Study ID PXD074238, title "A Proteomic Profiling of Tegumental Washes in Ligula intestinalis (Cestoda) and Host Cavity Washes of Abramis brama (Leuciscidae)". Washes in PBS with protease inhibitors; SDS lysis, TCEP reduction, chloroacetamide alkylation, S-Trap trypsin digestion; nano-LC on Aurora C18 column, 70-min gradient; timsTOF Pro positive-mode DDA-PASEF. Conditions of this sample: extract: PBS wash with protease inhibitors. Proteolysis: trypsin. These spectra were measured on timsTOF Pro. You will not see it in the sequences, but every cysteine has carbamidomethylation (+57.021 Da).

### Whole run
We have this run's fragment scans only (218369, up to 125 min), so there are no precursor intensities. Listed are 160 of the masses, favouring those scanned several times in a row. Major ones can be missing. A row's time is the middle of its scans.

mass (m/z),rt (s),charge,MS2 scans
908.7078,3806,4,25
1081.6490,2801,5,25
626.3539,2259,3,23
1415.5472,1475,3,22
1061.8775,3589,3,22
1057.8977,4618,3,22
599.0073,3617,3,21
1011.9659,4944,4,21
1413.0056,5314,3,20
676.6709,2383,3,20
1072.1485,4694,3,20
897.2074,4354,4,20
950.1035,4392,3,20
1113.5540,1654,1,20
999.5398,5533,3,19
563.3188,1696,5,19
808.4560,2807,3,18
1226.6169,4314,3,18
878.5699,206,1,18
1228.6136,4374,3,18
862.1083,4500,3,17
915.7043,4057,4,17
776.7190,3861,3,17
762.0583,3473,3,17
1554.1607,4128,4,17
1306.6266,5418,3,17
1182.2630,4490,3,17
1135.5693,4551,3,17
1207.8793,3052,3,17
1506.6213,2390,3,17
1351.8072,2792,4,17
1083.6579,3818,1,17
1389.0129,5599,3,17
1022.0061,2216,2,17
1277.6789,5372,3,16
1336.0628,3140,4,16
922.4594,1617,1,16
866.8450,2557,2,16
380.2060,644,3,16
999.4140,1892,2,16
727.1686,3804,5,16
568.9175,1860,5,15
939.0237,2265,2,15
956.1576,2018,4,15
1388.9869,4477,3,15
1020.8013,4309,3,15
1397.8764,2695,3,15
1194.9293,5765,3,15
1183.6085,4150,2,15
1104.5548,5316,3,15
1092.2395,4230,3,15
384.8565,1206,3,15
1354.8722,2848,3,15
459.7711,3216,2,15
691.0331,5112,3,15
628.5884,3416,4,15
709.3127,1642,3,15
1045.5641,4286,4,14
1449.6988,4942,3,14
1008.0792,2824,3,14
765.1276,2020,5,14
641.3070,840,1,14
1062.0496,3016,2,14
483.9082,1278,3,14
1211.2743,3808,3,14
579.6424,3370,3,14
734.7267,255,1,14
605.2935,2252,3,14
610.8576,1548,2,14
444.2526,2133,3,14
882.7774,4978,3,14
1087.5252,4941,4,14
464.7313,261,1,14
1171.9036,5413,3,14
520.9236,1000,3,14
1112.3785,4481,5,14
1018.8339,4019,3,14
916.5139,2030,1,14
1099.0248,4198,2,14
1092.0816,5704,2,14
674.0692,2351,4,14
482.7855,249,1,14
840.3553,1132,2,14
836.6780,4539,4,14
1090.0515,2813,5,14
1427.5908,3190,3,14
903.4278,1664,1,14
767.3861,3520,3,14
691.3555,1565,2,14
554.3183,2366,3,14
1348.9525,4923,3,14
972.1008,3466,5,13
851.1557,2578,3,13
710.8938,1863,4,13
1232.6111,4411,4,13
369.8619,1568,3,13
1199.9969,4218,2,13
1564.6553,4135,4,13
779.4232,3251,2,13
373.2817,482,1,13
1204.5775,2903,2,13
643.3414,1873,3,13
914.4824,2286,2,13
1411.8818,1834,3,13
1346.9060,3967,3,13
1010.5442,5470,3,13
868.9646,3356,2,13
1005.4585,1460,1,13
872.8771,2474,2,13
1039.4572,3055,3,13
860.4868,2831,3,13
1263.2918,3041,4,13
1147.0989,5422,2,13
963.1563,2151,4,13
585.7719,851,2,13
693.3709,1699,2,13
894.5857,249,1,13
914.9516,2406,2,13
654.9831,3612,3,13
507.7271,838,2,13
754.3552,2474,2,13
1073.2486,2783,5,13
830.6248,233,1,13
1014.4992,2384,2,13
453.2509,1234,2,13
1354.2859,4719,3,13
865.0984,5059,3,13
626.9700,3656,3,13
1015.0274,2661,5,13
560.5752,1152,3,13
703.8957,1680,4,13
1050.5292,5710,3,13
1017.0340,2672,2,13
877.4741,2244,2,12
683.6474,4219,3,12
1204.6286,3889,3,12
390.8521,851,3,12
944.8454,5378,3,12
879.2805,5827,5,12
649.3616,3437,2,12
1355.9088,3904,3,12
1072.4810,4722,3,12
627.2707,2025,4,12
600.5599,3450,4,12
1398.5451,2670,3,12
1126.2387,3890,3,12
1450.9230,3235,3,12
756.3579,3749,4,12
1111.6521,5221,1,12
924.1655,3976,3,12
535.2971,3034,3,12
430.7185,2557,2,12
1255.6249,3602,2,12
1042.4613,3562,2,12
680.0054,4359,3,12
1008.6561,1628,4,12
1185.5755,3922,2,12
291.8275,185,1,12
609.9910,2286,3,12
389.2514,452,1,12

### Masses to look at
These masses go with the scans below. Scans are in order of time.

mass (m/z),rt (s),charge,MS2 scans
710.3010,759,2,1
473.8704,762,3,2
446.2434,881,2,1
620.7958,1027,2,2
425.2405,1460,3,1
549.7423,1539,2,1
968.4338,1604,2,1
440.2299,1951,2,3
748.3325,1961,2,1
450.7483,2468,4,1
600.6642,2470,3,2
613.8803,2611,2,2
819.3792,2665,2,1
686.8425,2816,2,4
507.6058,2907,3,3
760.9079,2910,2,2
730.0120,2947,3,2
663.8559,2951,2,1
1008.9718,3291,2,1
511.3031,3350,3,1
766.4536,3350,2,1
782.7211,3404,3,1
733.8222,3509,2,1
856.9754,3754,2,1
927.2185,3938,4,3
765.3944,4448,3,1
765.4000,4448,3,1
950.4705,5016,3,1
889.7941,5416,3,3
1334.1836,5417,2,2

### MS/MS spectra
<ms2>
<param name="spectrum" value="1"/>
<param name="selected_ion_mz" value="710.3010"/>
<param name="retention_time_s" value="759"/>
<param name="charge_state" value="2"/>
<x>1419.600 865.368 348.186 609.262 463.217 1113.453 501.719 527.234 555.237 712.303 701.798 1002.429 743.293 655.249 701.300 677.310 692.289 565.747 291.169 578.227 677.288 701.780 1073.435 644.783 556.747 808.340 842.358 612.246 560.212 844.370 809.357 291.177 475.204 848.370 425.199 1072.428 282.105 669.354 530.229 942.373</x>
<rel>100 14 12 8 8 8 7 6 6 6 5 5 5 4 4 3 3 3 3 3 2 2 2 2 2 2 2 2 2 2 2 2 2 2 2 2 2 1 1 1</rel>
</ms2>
Plausible peptides:
#1 M[Oxidation]AAQHGMVDDGSGK, probability 99%
Fragment ions: {"y3": 291.169, "y4": 348.186, "y5": 463.217, "y7": 677.310, "y8": 808.340, "y9": 865.368, "y10": 1002.429, "y10 2+": 501.719, "y11 2+": 565.747, "b5": 555.237, "b6": 612.246, "b7": 743.293, "b8": 842.358, "b10": 1072.428, "y11-NH3": 1113.453, "y11-H2O 2+": 556.747, "parent-H2O 2+": 701.300, "parent-NH3 2+": 701.798, "parent": 1419.600}

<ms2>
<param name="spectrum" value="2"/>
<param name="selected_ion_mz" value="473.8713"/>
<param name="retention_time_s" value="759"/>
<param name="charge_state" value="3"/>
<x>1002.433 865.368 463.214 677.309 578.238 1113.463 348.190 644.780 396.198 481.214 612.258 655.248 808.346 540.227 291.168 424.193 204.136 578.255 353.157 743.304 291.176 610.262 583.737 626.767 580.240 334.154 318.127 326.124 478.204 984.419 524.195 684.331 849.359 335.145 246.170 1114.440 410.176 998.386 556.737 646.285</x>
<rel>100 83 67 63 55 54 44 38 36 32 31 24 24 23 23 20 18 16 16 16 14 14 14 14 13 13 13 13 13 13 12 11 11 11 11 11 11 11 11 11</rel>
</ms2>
The same neutral mass as scan 1, in a different charge state and at about the same time. Recurring here: scan 1's b7, y3, y4, y5, y7, y8, y9 and y10.
Plausible peptides:
#1 M[Oxidation]AAQHGMVDDGSGK, probability 95%
Fragment ions: {"y2": 204.136, "y3": 291.168, "y4": 348.190, "y5": 463.214, "y6": 578.238, "y7": 677.309, "y8": 808.346, "y9": 865.368, "y10": 1002.433, "b6": 612.258, "b7": 743.304, "y9-H2O 2+": 424.193, "y10-H2O": 984.419, "y11-NH3": 1113.463, "y11-H2O 2+": 556.737}

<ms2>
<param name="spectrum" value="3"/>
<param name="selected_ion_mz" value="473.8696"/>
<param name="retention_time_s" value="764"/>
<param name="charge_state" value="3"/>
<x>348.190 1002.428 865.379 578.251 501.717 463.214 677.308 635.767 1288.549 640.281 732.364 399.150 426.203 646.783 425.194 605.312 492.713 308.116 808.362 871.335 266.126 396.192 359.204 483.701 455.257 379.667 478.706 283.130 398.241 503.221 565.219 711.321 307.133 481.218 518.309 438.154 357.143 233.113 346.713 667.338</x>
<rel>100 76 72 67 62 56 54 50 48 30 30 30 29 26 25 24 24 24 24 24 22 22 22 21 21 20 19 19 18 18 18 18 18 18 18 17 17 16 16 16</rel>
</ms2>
Same neutral mass as scan 1, at another charge and at about the same time. The peaks in common include scan 1's y4, y5, y7, y9, y10 and y10 2+.
Plausible peptides:
#1 M[Oxidation]AAQHGMVDDGSGK, probability 99%
Fragment ions: {"y4": 348.190, "y5": 463.214, "y6": 578.251, "y7": 677.308, "y8": 808.362, "y9": 865.379, "y10": 1002.428, "y10 2+": 501.717, "b11 2+": 565.219, "y10-H2O 2+": 492.713, "internal QH": 266.126, "internal HGMV": 425.194}

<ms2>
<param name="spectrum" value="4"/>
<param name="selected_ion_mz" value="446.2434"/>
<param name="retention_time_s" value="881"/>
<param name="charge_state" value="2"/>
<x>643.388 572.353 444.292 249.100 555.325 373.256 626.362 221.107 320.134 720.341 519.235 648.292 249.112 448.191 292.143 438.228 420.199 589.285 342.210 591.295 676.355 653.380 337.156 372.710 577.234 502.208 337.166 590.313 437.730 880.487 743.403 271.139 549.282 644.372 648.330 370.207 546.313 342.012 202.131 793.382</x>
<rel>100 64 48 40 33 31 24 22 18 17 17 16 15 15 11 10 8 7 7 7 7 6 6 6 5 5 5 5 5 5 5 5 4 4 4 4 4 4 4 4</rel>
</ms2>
Plausible peptides:
#1 [Gln->pyro-Glu]-QHAQAVVR, probability 99%
Fragment ions: {"y3": 373.256, "y4": 444.292, "y5": 572.353, "y6": 643.388, "b2": 249.100, "b3": 320.134, "b4": 448.191, "b5": 519.235, "y5-NH3": 555.325, "y6-NH3": 626.362, "b5-NH3": 502.208, "a2": 221.107, "a3": 292.143, "a4": 420.199, "parent-NH3 2+": 437.730, "internal AQA": 271.139, "internal AQAV": 370.207}

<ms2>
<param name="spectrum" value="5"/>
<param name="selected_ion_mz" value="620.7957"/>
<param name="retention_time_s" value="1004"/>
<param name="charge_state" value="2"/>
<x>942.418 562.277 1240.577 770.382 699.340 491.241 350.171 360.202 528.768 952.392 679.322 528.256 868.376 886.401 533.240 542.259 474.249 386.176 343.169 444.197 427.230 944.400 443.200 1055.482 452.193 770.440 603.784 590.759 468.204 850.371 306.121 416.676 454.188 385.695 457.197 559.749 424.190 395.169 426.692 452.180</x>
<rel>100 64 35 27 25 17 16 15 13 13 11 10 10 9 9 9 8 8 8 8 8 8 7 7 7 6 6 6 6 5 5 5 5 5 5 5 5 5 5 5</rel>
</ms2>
Plausible peptides:
#1 ANIGDAHAMGQR, probability 99%
Fragment ions: {"y3": 360.202, "y4": 491.241, "y5": 562.277, "y6": 699.340, "y6 2+": 350.171, "y7": 770.382, "y7 2+": 385.695, "y8 2+": 443.200, "y9": 942.418, "y10 2+": 528.256, "b6": 542.259, "b7": 679.322, "y3-NH3": 343.169, "y8-NH3": 868.376, "b5-NH3": 454.188, "internal DAHA": 395.169}

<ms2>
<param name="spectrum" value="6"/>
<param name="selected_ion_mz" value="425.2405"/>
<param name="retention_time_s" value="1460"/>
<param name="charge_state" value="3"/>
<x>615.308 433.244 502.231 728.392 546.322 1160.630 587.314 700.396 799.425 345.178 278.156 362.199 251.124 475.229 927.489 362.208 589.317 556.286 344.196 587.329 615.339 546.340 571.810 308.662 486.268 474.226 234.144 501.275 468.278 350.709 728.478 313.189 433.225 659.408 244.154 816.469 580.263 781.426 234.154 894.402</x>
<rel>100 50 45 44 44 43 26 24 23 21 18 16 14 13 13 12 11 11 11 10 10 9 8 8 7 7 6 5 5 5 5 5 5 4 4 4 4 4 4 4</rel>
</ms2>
Plausible peptides:
#1 LSREEILAQSK, probability 99%
Fragment ions: {"y2": 234.144, "y3": 362.208, "y4": 433.244, "y5": 546.322, "y6": 659.408, "y10": 1160.630, "b4": 486.268, "b5": 615.308, "b6": 728.392, "y3-H2O": 344.196, "y3-NH3": 345.178, "y10-H2O 2+": 571.810, "a5": 587.314, "a6": 700.396, "internal LAQ": 313.189}

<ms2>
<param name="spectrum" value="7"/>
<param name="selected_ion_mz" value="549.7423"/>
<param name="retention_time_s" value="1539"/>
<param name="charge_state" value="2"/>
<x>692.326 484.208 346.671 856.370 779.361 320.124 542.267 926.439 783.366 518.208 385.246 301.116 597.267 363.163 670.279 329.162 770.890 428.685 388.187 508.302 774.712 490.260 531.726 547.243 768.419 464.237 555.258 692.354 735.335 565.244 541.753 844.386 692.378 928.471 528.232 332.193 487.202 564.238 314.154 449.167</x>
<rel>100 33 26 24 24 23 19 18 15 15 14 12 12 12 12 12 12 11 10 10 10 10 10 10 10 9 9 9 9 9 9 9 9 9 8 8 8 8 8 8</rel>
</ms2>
Plausible peptides:
#1 GDFSPMTSEK, probability 90%
Fragment ions: {"y4": 464.237, "y6": 692.326, "y6 2+": 346.671, "y7": 779.361, "y8": 926.439, "b3": 320.124}

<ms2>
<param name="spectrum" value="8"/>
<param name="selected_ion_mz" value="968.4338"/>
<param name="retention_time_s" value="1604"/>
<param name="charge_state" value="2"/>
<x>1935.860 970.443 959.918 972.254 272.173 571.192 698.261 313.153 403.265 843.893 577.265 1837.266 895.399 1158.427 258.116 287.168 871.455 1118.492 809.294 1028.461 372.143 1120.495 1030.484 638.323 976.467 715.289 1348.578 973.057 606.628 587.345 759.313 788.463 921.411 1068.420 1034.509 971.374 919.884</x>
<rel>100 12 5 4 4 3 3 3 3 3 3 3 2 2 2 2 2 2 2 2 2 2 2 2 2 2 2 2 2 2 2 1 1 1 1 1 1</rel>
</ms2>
Plausible peptides: unidentified

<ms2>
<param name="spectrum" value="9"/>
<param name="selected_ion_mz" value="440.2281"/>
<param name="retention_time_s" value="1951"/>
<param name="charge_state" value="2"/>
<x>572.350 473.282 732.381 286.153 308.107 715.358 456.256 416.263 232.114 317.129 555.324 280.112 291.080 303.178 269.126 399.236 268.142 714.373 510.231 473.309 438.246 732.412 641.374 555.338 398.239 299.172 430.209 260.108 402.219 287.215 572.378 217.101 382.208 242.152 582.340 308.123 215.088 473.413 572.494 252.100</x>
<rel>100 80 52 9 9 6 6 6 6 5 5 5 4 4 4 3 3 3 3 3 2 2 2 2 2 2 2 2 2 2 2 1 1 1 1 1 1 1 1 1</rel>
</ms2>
Plausible peptides:
#1 FCVGLQR, probability 99%
Fragment ions: {"y2": 303.178, "y3": 416.263, "y4": 473.282, "y5": 572.350, "y6": 732.381, "b2": 308.107, "y2-NH3": 286.153, "y3-NH3": 399.236, "y4-NH3": 456.256, "y5-NH3": 555.324, "y6-NH3": 715.358, "a2": 280.112, "internal CV": 260.108, "internal GLQ": 299.172, "internal CVG": 317.129, "internal VGLQ": 398.239, "internal CVGL": 430.209}

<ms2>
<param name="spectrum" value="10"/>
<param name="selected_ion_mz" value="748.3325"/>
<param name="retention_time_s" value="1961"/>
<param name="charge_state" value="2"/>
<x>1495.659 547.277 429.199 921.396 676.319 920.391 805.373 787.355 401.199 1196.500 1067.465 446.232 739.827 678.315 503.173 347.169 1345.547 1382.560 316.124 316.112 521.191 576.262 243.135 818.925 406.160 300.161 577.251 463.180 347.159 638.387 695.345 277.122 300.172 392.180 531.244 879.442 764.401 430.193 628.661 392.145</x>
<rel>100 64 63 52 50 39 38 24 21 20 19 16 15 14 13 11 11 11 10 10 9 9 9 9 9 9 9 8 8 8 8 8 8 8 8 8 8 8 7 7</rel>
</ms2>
Plausible peptides:
#1 VGE[Methyl]EFDEETVDGR, probability 75%
Fragment ions: {"y3": 347.169, "y4": 446.232, "y5": 547.277, "y6": 676.319, "y7": 805.373, "y8": 920.391, "y9": 1067.465, "y10": 1196.500, "b4": 429.199, "b5": 576.262, "y7-H2O": 787.355, "a4": 401.199, "parent-NH3 2+": 739.827, "internal EFD": 392.145}

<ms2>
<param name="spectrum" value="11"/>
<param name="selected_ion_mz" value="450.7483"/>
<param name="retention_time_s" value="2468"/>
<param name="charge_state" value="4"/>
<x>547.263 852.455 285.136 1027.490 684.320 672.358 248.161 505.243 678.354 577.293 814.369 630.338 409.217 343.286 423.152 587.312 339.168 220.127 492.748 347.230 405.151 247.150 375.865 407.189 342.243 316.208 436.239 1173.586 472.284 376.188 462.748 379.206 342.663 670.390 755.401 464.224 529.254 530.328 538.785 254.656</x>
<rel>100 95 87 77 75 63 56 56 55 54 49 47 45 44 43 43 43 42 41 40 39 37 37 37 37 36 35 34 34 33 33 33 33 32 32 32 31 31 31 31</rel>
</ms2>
Plausible peptides:
#1 VIFPGLPSHPQHELTK, probability 90%
Fragment ions: {"y2": 248.161, "y6": 755.401, "y7": 852.455, "y9 2+": 538.785, "y10": 1173.586, "y10 2+": 587.312, "y12 2+": 672.358, "y4-H2O": 472.284, "internal PSHPQ": 547.263, "internal PSHPQH": 684.320}

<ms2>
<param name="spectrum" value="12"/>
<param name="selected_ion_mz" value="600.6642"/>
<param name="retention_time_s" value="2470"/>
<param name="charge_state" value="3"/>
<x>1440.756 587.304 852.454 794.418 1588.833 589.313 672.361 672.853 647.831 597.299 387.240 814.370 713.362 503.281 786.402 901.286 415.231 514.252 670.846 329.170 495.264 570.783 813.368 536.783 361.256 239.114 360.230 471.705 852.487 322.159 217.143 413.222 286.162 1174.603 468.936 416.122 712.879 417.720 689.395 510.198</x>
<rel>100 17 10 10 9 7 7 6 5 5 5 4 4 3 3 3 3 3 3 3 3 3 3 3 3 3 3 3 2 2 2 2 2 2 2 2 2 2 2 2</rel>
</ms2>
Same neutral mass as scan 11, at another charge and at about the same time. The peaks in common include that scan's y7, y10 2+ and y12 2+.
Plausible peptides:
#1 VIFPGLPSHPQHELTK, probability 90%
Fragment ions: {"y7": 852.454, "y8 2+": 495.264, "y10 2+": 587.304, "y12 2+": 672.361, "y13": 1440.756, "y14 2+": 794.418, "b3": 360.230, "y7-H2O 2+": 417.720, "internal IFPG": 415.231, "internal PGLPSH": 589.313}

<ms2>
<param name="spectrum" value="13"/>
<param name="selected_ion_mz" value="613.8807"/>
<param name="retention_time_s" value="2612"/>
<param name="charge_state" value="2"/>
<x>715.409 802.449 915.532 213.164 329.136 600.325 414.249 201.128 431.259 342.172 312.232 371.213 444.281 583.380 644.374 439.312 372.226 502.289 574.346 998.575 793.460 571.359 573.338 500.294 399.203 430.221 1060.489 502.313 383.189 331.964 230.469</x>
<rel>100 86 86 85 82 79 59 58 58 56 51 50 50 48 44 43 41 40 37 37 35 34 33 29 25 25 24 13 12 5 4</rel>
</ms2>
Plausible peptides:
#1 VIVLSAAAQGIGK, probability 99%
Fragment ions: {"y5": 502.289, "y6": 573.338, "y7": 644.374, "y8": 715.409, "y9": 802.449, "y10": 915.532, "b2": 213.164, "b3": 312.232, "b6": 583.380}

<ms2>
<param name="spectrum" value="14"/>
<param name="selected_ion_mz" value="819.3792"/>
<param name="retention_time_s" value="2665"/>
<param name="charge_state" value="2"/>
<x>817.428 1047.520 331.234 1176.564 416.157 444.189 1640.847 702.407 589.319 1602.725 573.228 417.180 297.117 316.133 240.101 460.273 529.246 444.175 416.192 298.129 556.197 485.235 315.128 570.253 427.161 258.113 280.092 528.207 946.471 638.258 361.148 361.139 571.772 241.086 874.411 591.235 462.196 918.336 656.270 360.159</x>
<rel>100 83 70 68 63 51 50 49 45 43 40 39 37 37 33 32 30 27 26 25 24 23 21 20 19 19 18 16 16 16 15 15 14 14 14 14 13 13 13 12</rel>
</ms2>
Plausible peptides:
#1 EQGFETEDIEEIAK, probability 99%
Fragment ions: {"y3": 331.234, "y4": 460.273, "y5": 589.319, "y6": 702.407, "y7": 817.428, "y8": 946.471, "y9": 1047.520, "y10": 1176.564, "b2": 258.113, "b3": 315.128, "b4": 462.196, "b5": 591.235, "b2-H2O": 240.101, "b2-NH3": 241.086, "b3-H2O": 297.117, "b4-H2O": 444.189, "b5-H2O": 573.228, "b8-H2O": 918.336}

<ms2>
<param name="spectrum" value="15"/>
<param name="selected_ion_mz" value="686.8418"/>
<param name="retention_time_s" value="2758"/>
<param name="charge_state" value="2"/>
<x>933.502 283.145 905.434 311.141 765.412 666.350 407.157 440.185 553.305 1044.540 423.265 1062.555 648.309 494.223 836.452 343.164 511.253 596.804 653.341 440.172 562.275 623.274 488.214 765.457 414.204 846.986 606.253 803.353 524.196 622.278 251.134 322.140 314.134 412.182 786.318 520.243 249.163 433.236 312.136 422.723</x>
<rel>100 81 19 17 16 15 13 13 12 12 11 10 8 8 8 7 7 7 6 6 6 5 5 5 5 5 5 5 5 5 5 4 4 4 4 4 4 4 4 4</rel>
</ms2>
Plausible peptides: no peptide assigned

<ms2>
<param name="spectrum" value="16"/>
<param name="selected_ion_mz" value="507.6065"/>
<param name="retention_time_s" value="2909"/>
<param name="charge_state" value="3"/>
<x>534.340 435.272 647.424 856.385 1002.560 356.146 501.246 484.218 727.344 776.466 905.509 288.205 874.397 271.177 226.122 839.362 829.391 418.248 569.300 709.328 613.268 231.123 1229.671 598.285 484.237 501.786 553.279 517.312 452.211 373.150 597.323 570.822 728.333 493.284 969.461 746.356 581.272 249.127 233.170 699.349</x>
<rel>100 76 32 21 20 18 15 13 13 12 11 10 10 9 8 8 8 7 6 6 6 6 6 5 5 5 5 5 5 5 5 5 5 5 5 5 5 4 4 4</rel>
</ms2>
Plausible peptides:
#1 EFNKPEEIVFLR, probability 99%
Fragment ions: {"y2": 288.205, "y3": 435.272, "y4": 534.340, "y5": 647.424, "y6": 776.466, "y7": 905.509, "y8": 1002.560, "y8 2+": 501.786, "b7": 874.397, "y2-NH3": 271.177, "y3-NH3": 418.248, "y4-NH3": 517.312, "b3-H2O": 373.150, "b4-H2O": 501.246, "b6-H2O": 727.344, "b7-H2O": 856.385, "b8-H2O": 969.461, "internal PEE": 356.146, "internal KPEE": 484.237}

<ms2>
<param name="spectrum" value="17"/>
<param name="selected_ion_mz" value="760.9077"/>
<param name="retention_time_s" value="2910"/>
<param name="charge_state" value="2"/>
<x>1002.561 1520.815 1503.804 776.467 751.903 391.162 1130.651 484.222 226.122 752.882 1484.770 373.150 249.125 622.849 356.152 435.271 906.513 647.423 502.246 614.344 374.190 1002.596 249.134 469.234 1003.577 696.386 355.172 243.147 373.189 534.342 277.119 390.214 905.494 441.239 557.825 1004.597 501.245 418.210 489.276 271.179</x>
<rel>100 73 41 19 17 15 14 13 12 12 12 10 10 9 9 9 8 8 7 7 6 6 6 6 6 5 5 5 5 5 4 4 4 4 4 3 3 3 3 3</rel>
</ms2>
The same neutral mass as scan 16, at another charge and at about the same time. Shared peaks include that scan's y3, y4, y5, y6, y7 and y8.
Plausible peptides:
#1 EFNKPEEIVFLR, probability 99%
Fragment ions: {"y3": 435.271, "y4": 534.342, "y5": 647.423, "y6": 776.467, "y7": 905.494, "y8": 1002.561, "y9": 1130.651, "y10 2+": 622.849, "y11 2+": 696.386, "b2": 277.119, "b3": 391.162, "y2-NH3": 271.179, "y10-NH3 2+": 614.344, "b3-H2O": 373.150, "b4-H2O": 501.245, "a2": 249.125, "parent-H2O 2+": 751.903, "parent": 1520.815, "internal NK": 243.147, "internal FNK": 390.214}

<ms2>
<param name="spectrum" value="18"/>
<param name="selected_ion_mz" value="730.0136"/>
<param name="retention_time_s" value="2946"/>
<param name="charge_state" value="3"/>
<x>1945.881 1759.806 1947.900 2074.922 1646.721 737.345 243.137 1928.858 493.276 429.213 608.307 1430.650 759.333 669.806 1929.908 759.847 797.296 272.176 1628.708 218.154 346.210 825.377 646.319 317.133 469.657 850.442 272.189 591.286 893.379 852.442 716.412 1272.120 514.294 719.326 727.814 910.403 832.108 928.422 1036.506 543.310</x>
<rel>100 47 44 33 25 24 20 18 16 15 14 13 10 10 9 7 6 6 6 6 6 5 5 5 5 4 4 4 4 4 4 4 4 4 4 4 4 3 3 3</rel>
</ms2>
Plausible peptides:
#1 IEWLEAH[Oxidation]QDADLEEFQAK, probability 30%
Fragment ions: {"y3": 346.210, "y4": 493.276, "y13 2+": 759.333, "y14": 1646.721, "y15": 1759.806, "y16": 1945.881, "y17": 2074.922, "b2": 243.137, "b3": 429.213, "b12 2+": 719.326, "y14-H2O": 1628.708, "y16-NH3": 1928.858}

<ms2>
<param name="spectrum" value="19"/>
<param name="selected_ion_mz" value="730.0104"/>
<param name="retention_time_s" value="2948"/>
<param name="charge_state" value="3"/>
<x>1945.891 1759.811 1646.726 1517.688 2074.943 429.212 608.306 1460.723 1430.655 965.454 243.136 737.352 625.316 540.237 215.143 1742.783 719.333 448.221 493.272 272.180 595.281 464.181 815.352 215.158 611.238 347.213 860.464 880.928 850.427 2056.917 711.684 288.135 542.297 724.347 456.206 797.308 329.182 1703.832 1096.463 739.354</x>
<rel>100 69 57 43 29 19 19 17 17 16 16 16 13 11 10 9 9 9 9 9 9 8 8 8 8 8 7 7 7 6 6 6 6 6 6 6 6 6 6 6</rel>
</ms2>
Plausible peptides:
#1 IEWLEAH[Oxidation]QDADLEEFQAK, probability 30%
Fragment ions: {"y4": 493.272, "y13": 1517.688, "y14": 1646.726, "y15": 1759.811, "y16": 1945.891, "y17": 2074.943, "b2": 243.136, "b3": 429.212, "b4": 542.297, "b7 2+": 448.221, "b12 2+": 719.333, "y3-NH3": 329.182, "y14-NH3 2+": 815.352, "y15-NH3": 1742.783, "y17-H2O": 2056.917, "a2": 215.143}

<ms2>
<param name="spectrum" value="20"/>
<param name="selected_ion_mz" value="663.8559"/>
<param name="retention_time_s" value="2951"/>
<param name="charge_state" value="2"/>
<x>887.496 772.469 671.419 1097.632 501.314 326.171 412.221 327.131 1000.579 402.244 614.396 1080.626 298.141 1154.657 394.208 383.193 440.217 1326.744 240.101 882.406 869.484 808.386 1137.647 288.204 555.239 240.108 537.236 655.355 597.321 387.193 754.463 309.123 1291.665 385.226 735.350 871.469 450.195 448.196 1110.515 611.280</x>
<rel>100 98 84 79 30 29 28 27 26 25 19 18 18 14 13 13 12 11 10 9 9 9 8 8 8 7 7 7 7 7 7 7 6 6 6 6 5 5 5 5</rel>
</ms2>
Plausible peptides:
#1 DGAPVDTGLVNIR, probability 99%
Fragment ions: {"y2": 288.204, "y3": 402.244, "y4": 501.314, "y5": 614.396, "y6": 671.419, "y7": 772.469, "y8": 887.496, "y11": 1154.657, "b5": 440.217, "b6": 555.239, "y3-NH3": 385.226, "y7-H2O": 754.463, "y8-H2O": 869.484, "y11-NH3": 1137.647, "b6-H2O": 537.236, "b9-H2O": 808.386, "a5": 412.221, "internal APVD": 383.193}

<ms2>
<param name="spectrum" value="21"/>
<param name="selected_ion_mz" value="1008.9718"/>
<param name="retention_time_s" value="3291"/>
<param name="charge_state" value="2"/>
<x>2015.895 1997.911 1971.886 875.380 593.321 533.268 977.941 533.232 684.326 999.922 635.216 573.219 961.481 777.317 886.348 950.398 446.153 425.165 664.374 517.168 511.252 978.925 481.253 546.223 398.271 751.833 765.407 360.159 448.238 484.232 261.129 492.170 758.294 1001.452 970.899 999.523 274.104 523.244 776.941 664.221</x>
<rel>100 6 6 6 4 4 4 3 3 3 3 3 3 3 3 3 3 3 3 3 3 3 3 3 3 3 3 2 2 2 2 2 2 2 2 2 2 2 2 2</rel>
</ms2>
Plausible peptides:
#1 GADCCVLVYDVTAPTTFK, probability 60%
Fragment ions: {"y5": 593.321, "y6": 664.374, "y7": 765.407, "b8": 875.380, "y9-H2O": 961.481, "y9-H2O 2+": 481.253, "b7-H2O": 758.294}

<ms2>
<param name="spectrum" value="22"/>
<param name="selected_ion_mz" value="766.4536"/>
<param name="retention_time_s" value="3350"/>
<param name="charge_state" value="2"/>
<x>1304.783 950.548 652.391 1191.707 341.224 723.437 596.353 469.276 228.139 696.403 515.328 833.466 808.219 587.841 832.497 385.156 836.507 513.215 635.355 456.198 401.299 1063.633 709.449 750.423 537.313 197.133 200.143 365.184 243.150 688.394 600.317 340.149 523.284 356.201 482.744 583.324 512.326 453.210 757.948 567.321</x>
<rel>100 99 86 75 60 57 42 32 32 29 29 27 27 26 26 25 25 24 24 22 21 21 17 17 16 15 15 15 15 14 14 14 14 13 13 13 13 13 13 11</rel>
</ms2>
Plausible peptides:
#1 NLIQLNLAHNILR, probability 99%
Fragment ions: {"y4": 515.328, "y5": 652.391, "y6": 723.437, "y7": 836.507, "y8": 950.548, "y9": 1063.633, "y10": 1191.707, "y10 2+": 596.353, "y11": 1304.783, "y12 2+": 709.449, "b3": 341.224, "b4": 469.276, "b6": 696.403, "y5-NH3": 635.355, "y10-NH3 2+": 587.841, "a2": 200.143, "parent-NH3 2+": 757.948}

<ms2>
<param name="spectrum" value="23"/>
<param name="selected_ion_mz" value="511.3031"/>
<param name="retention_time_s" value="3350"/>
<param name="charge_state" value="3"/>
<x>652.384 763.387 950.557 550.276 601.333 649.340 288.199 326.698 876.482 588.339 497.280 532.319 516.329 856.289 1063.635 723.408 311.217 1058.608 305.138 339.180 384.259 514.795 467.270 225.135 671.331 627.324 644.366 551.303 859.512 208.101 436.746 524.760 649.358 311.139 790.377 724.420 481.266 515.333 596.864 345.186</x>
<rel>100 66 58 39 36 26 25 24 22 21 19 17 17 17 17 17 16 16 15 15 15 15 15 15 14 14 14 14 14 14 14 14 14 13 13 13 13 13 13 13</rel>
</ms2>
The same neutral mass as scan 22, in a different charge state and at about the same time. Shared peaks include that scan's y4, y5, y8 and y9.
Plausible peptides:
#1 NLIQLNLAHNILR, probability 90%
Fragment ions: {"y2": 288.199, "y4": 515.333, "y5": 652.384, "y5 2+": 326.698, "y8": 950.557, "y9": 1063.635, "y9 2+": 532.319, "y3-NH3": 384.259, "y8-NH3 2+": 467.270}

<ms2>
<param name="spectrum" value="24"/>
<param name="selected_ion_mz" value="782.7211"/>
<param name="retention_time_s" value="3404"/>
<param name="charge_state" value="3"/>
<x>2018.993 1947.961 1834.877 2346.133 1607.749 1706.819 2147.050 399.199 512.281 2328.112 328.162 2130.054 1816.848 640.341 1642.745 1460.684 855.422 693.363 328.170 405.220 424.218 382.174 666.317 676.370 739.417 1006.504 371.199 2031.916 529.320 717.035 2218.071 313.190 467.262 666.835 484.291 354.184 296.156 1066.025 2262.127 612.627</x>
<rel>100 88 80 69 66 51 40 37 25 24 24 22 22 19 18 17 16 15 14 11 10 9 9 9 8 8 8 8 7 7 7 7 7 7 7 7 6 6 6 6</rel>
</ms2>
Plausible peptides:
#1 AGAQALQVFESHTGCLGPVEFK, probability 99%
Fragment ions: {"y6": 676.370, "y9": 1006.504, "y12 2+": 666.317, "y13": 1460.684, "y14": 1607.749, "y15": 1706.819, "y16": 1834.877, "y17": 1947.961, "y18": 2018.993, "y19": 2147.050, "y20": 2218.071, "b4": 328.162, "b5": 399.199, "b6": 512.281, "b7": 640.341, "b8": 739.417, "y16-H2O": 1816.848, "y19-NH3": 2130.054, "b5-NH3": 382.174}

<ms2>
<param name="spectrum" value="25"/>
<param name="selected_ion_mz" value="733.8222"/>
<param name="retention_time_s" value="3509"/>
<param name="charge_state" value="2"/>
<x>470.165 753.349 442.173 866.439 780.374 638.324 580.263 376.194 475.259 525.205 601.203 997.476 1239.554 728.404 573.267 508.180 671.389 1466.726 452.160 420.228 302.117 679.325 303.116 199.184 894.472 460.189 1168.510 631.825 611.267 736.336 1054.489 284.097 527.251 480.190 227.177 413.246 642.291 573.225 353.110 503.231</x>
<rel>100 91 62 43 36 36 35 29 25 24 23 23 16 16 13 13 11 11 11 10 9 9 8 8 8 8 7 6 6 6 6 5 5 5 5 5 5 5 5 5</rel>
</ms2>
Plausible peptides:
#1 [Gln->pyro-Glu]-QGDWMIDYVSNR, probability 99%
Fragment ions: {"y3": 376.194, "y4": 475.259, "y5": 638.324, "y6": 753.349, "y7": 866.439, "y8": 997.476, "b4": 470.165, "b5": 601.203, "y6-NH3": 736.336, "b4-H2O": 452.160, "a4": 442.173}
Likely also present: LLADCITVCAAMK [z=2] - b2 227.177, y4 420.228, b5 573.267, y6 679.325, y7 780.374, y10 1168.510, y11 1239.554

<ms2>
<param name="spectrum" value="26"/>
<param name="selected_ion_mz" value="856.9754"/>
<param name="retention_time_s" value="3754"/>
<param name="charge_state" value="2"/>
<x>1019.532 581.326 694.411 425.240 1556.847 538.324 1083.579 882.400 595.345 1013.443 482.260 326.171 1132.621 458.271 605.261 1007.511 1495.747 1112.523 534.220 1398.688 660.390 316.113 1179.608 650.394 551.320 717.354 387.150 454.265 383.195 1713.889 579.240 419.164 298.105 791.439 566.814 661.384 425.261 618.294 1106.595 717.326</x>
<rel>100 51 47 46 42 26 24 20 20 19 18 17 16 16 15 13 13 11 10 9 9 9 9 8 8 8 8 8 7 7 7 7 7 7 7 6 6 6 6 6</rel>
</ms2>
Plausible peptides:
#1 GVPVEVIPMAYVPVSR, probability 90%
Fragment ions: {"y4": 458.271, "y7": 791.439, "y9": 1019.532, "y10": 1132.621, "y10 2+": 566.814, "y14": 1556.847, "b5": 482.260, "b6": 581.326, "b7": 694.411, "a5": 454.265, "internal PVE": 326.171, "internal VPVE": 425.240, "internal PVEVI": 538.324}

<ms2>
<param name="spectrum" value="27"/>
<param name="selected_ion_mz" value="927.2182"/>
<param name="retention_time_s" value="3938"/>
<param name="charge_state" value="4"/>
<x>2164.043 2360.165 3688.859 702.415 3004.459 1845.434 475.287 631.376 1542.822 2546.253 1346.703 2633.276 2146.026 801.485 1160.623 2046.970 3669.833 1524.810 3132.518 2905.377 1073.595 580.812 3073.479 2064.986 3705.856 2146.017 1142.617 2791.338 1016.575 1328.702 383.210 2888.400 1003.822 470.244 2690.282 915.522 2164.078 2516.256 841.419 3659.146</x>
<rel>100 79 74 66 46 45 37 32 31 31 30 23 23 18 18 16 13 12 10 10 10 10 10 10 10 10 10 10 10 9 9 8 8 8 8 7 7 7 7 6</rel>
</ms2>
Plausible peptides:
#1 LGIHPSSFN[Deamidated]GWILGEHGDSSVPVWSGANVAGVSLQK via the M+2 peak, probability 50%
#2 LGIHPSSFNGWILGEHGDSSVPVWSGANVAGVSLQK via the M+3 peak, probability 10%
The extra dalton could be deamidation or an isotope peak.
Fragment ions for the first candidate: {"y4": 475.287, "y6": 631.376, "y7": 702.415, "y8": 801.485, "y9": 915.522, "b30": 3073.479}

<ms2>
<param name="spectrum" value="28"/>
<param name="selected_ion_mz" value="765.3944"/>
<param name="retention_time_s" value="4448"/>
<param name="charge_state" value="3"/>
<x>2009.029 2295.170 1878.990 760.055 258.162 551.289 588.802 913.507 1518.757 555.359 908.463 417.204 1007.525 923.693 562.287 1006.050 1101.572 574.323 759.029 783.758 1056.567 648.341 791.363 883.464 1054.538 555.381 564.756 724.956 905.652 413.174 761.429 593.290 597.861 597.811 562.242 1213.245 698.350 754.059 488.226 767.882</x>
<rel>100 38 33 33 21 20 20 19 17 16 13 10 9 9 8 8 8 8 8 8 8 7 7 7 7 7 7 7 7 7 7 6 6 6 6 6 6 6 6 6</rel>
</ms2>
Plausible peptides:
#1 WVMLENVHLAPGWLMQLEK, probability 90%
Fragment ions: {"y5": 648.341, "y6": 761.429, "y9": 1101.572, "y9 2+": 551.289, "y17": 2009.029, "y18 2+": 1054.538, "b10-NH3 2+": 588.802, "a2": 258.162}

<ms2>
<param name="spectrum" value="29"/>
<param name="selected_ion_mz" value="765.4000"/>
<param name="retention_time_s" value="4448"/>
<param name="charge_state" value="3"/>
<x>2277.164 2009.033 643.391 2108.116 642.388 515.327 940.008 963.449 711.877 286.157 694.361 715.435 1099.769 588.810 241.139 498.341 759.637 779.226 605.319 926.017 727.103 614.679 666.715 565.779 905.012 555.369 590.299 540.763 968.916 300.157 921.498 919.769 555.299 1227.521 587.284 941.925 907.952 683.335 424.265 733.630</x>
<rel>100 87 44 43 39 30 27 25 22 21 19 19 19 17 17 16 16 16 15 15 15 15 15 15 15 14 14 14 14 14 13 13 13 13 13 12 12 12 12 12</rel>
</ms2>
Plausible peptides:
#1 WVMLENVHLAPGWLMQLEK, probability 60%
Fragment ions: {"y12 2+": 711.877, "y17": 2009.033, "y18": 2108.116, "b2": 286.157}

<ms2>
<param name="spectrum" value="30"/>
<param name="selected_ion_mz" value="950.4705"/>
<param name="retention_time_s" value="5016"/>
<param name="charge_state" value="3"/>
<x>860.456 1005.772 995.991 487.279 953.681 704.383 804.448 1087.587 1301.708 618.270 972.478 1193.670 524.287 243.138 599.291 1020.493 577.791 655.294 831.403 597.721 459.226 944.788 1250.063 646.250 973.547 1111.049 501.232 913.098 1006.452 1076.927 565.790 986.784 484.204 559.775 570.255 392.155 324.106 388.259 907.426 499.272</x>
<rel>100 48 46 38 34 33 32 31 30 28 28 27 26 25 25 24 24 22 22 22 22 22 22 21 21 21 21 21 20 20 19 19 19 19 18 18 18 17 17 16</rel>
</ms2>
Plausible peptides:
#1 LGSENLTQQWEDFLTNIGTSVQNVR, probability 60%
Fragment ions: {"y8": 860.456, "y9": 973.547, "y9 2+": 487.279, "y10": 1087.587, "y12": 1301.708, "b5": 501.232, "y4-NH3": 499.272, "b5-NH3": 484.204, "parent-NH3 3+": 944.788}

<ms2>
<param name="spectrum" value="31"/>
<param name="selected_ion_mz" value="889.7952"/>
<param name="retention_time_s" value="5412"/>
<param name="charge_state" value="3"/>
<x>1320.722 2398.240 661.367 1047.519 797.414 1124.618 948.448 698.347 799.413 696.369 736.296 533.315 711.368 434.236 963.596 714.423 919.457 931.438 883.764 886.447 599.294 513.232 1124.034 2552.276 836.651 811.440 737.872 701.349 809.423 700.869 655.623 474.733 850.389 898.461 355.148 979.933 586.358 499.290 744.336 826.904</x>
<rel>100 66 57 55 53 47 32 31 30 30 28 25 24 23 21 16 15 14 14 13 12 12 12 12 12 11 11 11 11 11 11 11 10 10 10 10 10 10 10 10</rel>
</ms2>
Plausible peptides:
#1 YSPDCILVVVSNPVDVLTYVTWK, probability 90%
Fragment ions: {"y3": 434.236, "y4": 533.315, "y5": 696.369, "y6": 797.414, "y9": 1124.618, "y11": 1320.722, "b6": 736.296, "b8": 948.448, "b9": 1047.519}

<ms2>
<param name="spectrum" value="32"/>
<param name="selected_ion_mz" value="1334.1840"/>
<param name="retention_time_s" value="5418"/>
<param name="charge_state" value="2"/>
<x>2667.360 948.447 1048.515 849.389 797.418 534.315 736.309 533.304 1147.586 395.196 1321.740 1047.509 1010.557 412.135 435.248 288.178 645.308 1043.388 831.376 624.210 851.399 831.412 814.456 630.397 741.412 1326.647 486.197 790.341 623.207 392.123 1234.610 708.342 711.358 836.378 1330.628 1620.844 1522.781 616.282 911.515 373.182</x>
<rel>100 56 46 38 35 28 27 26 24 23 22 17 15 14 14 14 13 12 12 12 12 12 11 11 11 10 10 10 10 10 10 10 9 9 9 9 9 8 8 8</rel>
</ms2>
Same neutral mass as scan 31, at another charge and at about the same time. The peaks in common include scan 31's b6, b8, b9, y4 and y6.
Plausible peptides:
#1 YSPDCILVVVSNPVDVLTYVTWK, probability 90%
Fragment ions: {"y4": 533.304, "y6": 797.418, "y14": 1620.844, "b5": 623.207, "b6": 736.309, "b7": 849.389, "b8": 948.447, "b9": 1047.509, "b7-H2O": 831.376, "b12-NH3": 1330.628, "parent": 2667.360, "internal PDCI": 486.197}

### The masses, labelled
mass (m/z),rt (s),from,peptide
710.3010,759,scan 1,M[Oxidation]AAQHGMVDDGSGK
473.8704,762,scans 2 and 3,M[Oxidation]AAQHGMVDDGSGK
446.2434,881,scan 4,[Gln->pyro-Glu]-QHAQAVVR
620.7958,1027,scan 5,ANIGDAHAMGQR
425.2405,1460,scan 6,LSREEILAQSK
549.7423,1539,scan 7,GDFSPMTSEK
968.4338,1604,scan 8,not assigned
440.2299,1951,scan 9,FCVGLQR
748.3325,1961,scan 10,VGE[Methyl]EFDEETVDGR (uncertain)
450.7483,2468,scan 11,VIFPGLPSHPQHELTK
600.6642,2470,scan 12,VIFPGLPSHPQHELTK
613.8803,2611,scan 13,VIVLSAAAQGIGK
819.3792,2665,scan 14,EQGFETEDIEEIAK
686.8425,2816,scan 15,not assigned
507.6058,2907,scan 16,EFNKPEEIVFLR
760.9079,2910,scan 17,EFNKPEEIVFLR
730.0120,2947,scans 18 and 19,IEWLEAH[Oxidation]QDADLEEFQAK (only a guess)
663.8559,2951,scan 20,DGAPVDTGLVNIR
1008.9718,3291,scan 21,GADCCVLVYDVTAPTTFK (uncertain)
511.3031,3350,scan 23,NLIQLNLAHNILR
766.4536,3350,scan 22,NLIQLNLAHNILR
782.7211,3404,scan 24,AGAQALQVFESHTGCLGPVEFK
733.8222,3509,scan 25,[Gln->pyro-Glu]-QGDWMIDYVSNR
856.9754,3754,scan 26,GVPVEVIPMAYVPVSR
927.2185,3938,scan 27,LGIHPSSFN[Deamidated]GWILGEHGDSSVPVWSGANVAGVSLQK via the M+2 peak (only a guess)
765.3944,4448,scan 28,WVMLENVHLAPGWLMQLEK
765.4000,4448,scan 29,WVMLENVHLAPGWLMQLEK (uncertain)
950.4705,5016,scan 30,LGSENLTQQWEDFLTNIGTSVQNVR (uncertain)
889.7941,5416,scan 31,YSPDCILVVVSNPVDVLTYVTWK
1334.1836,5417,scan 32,YSPDCILVVVSNPVDVLTYVTWK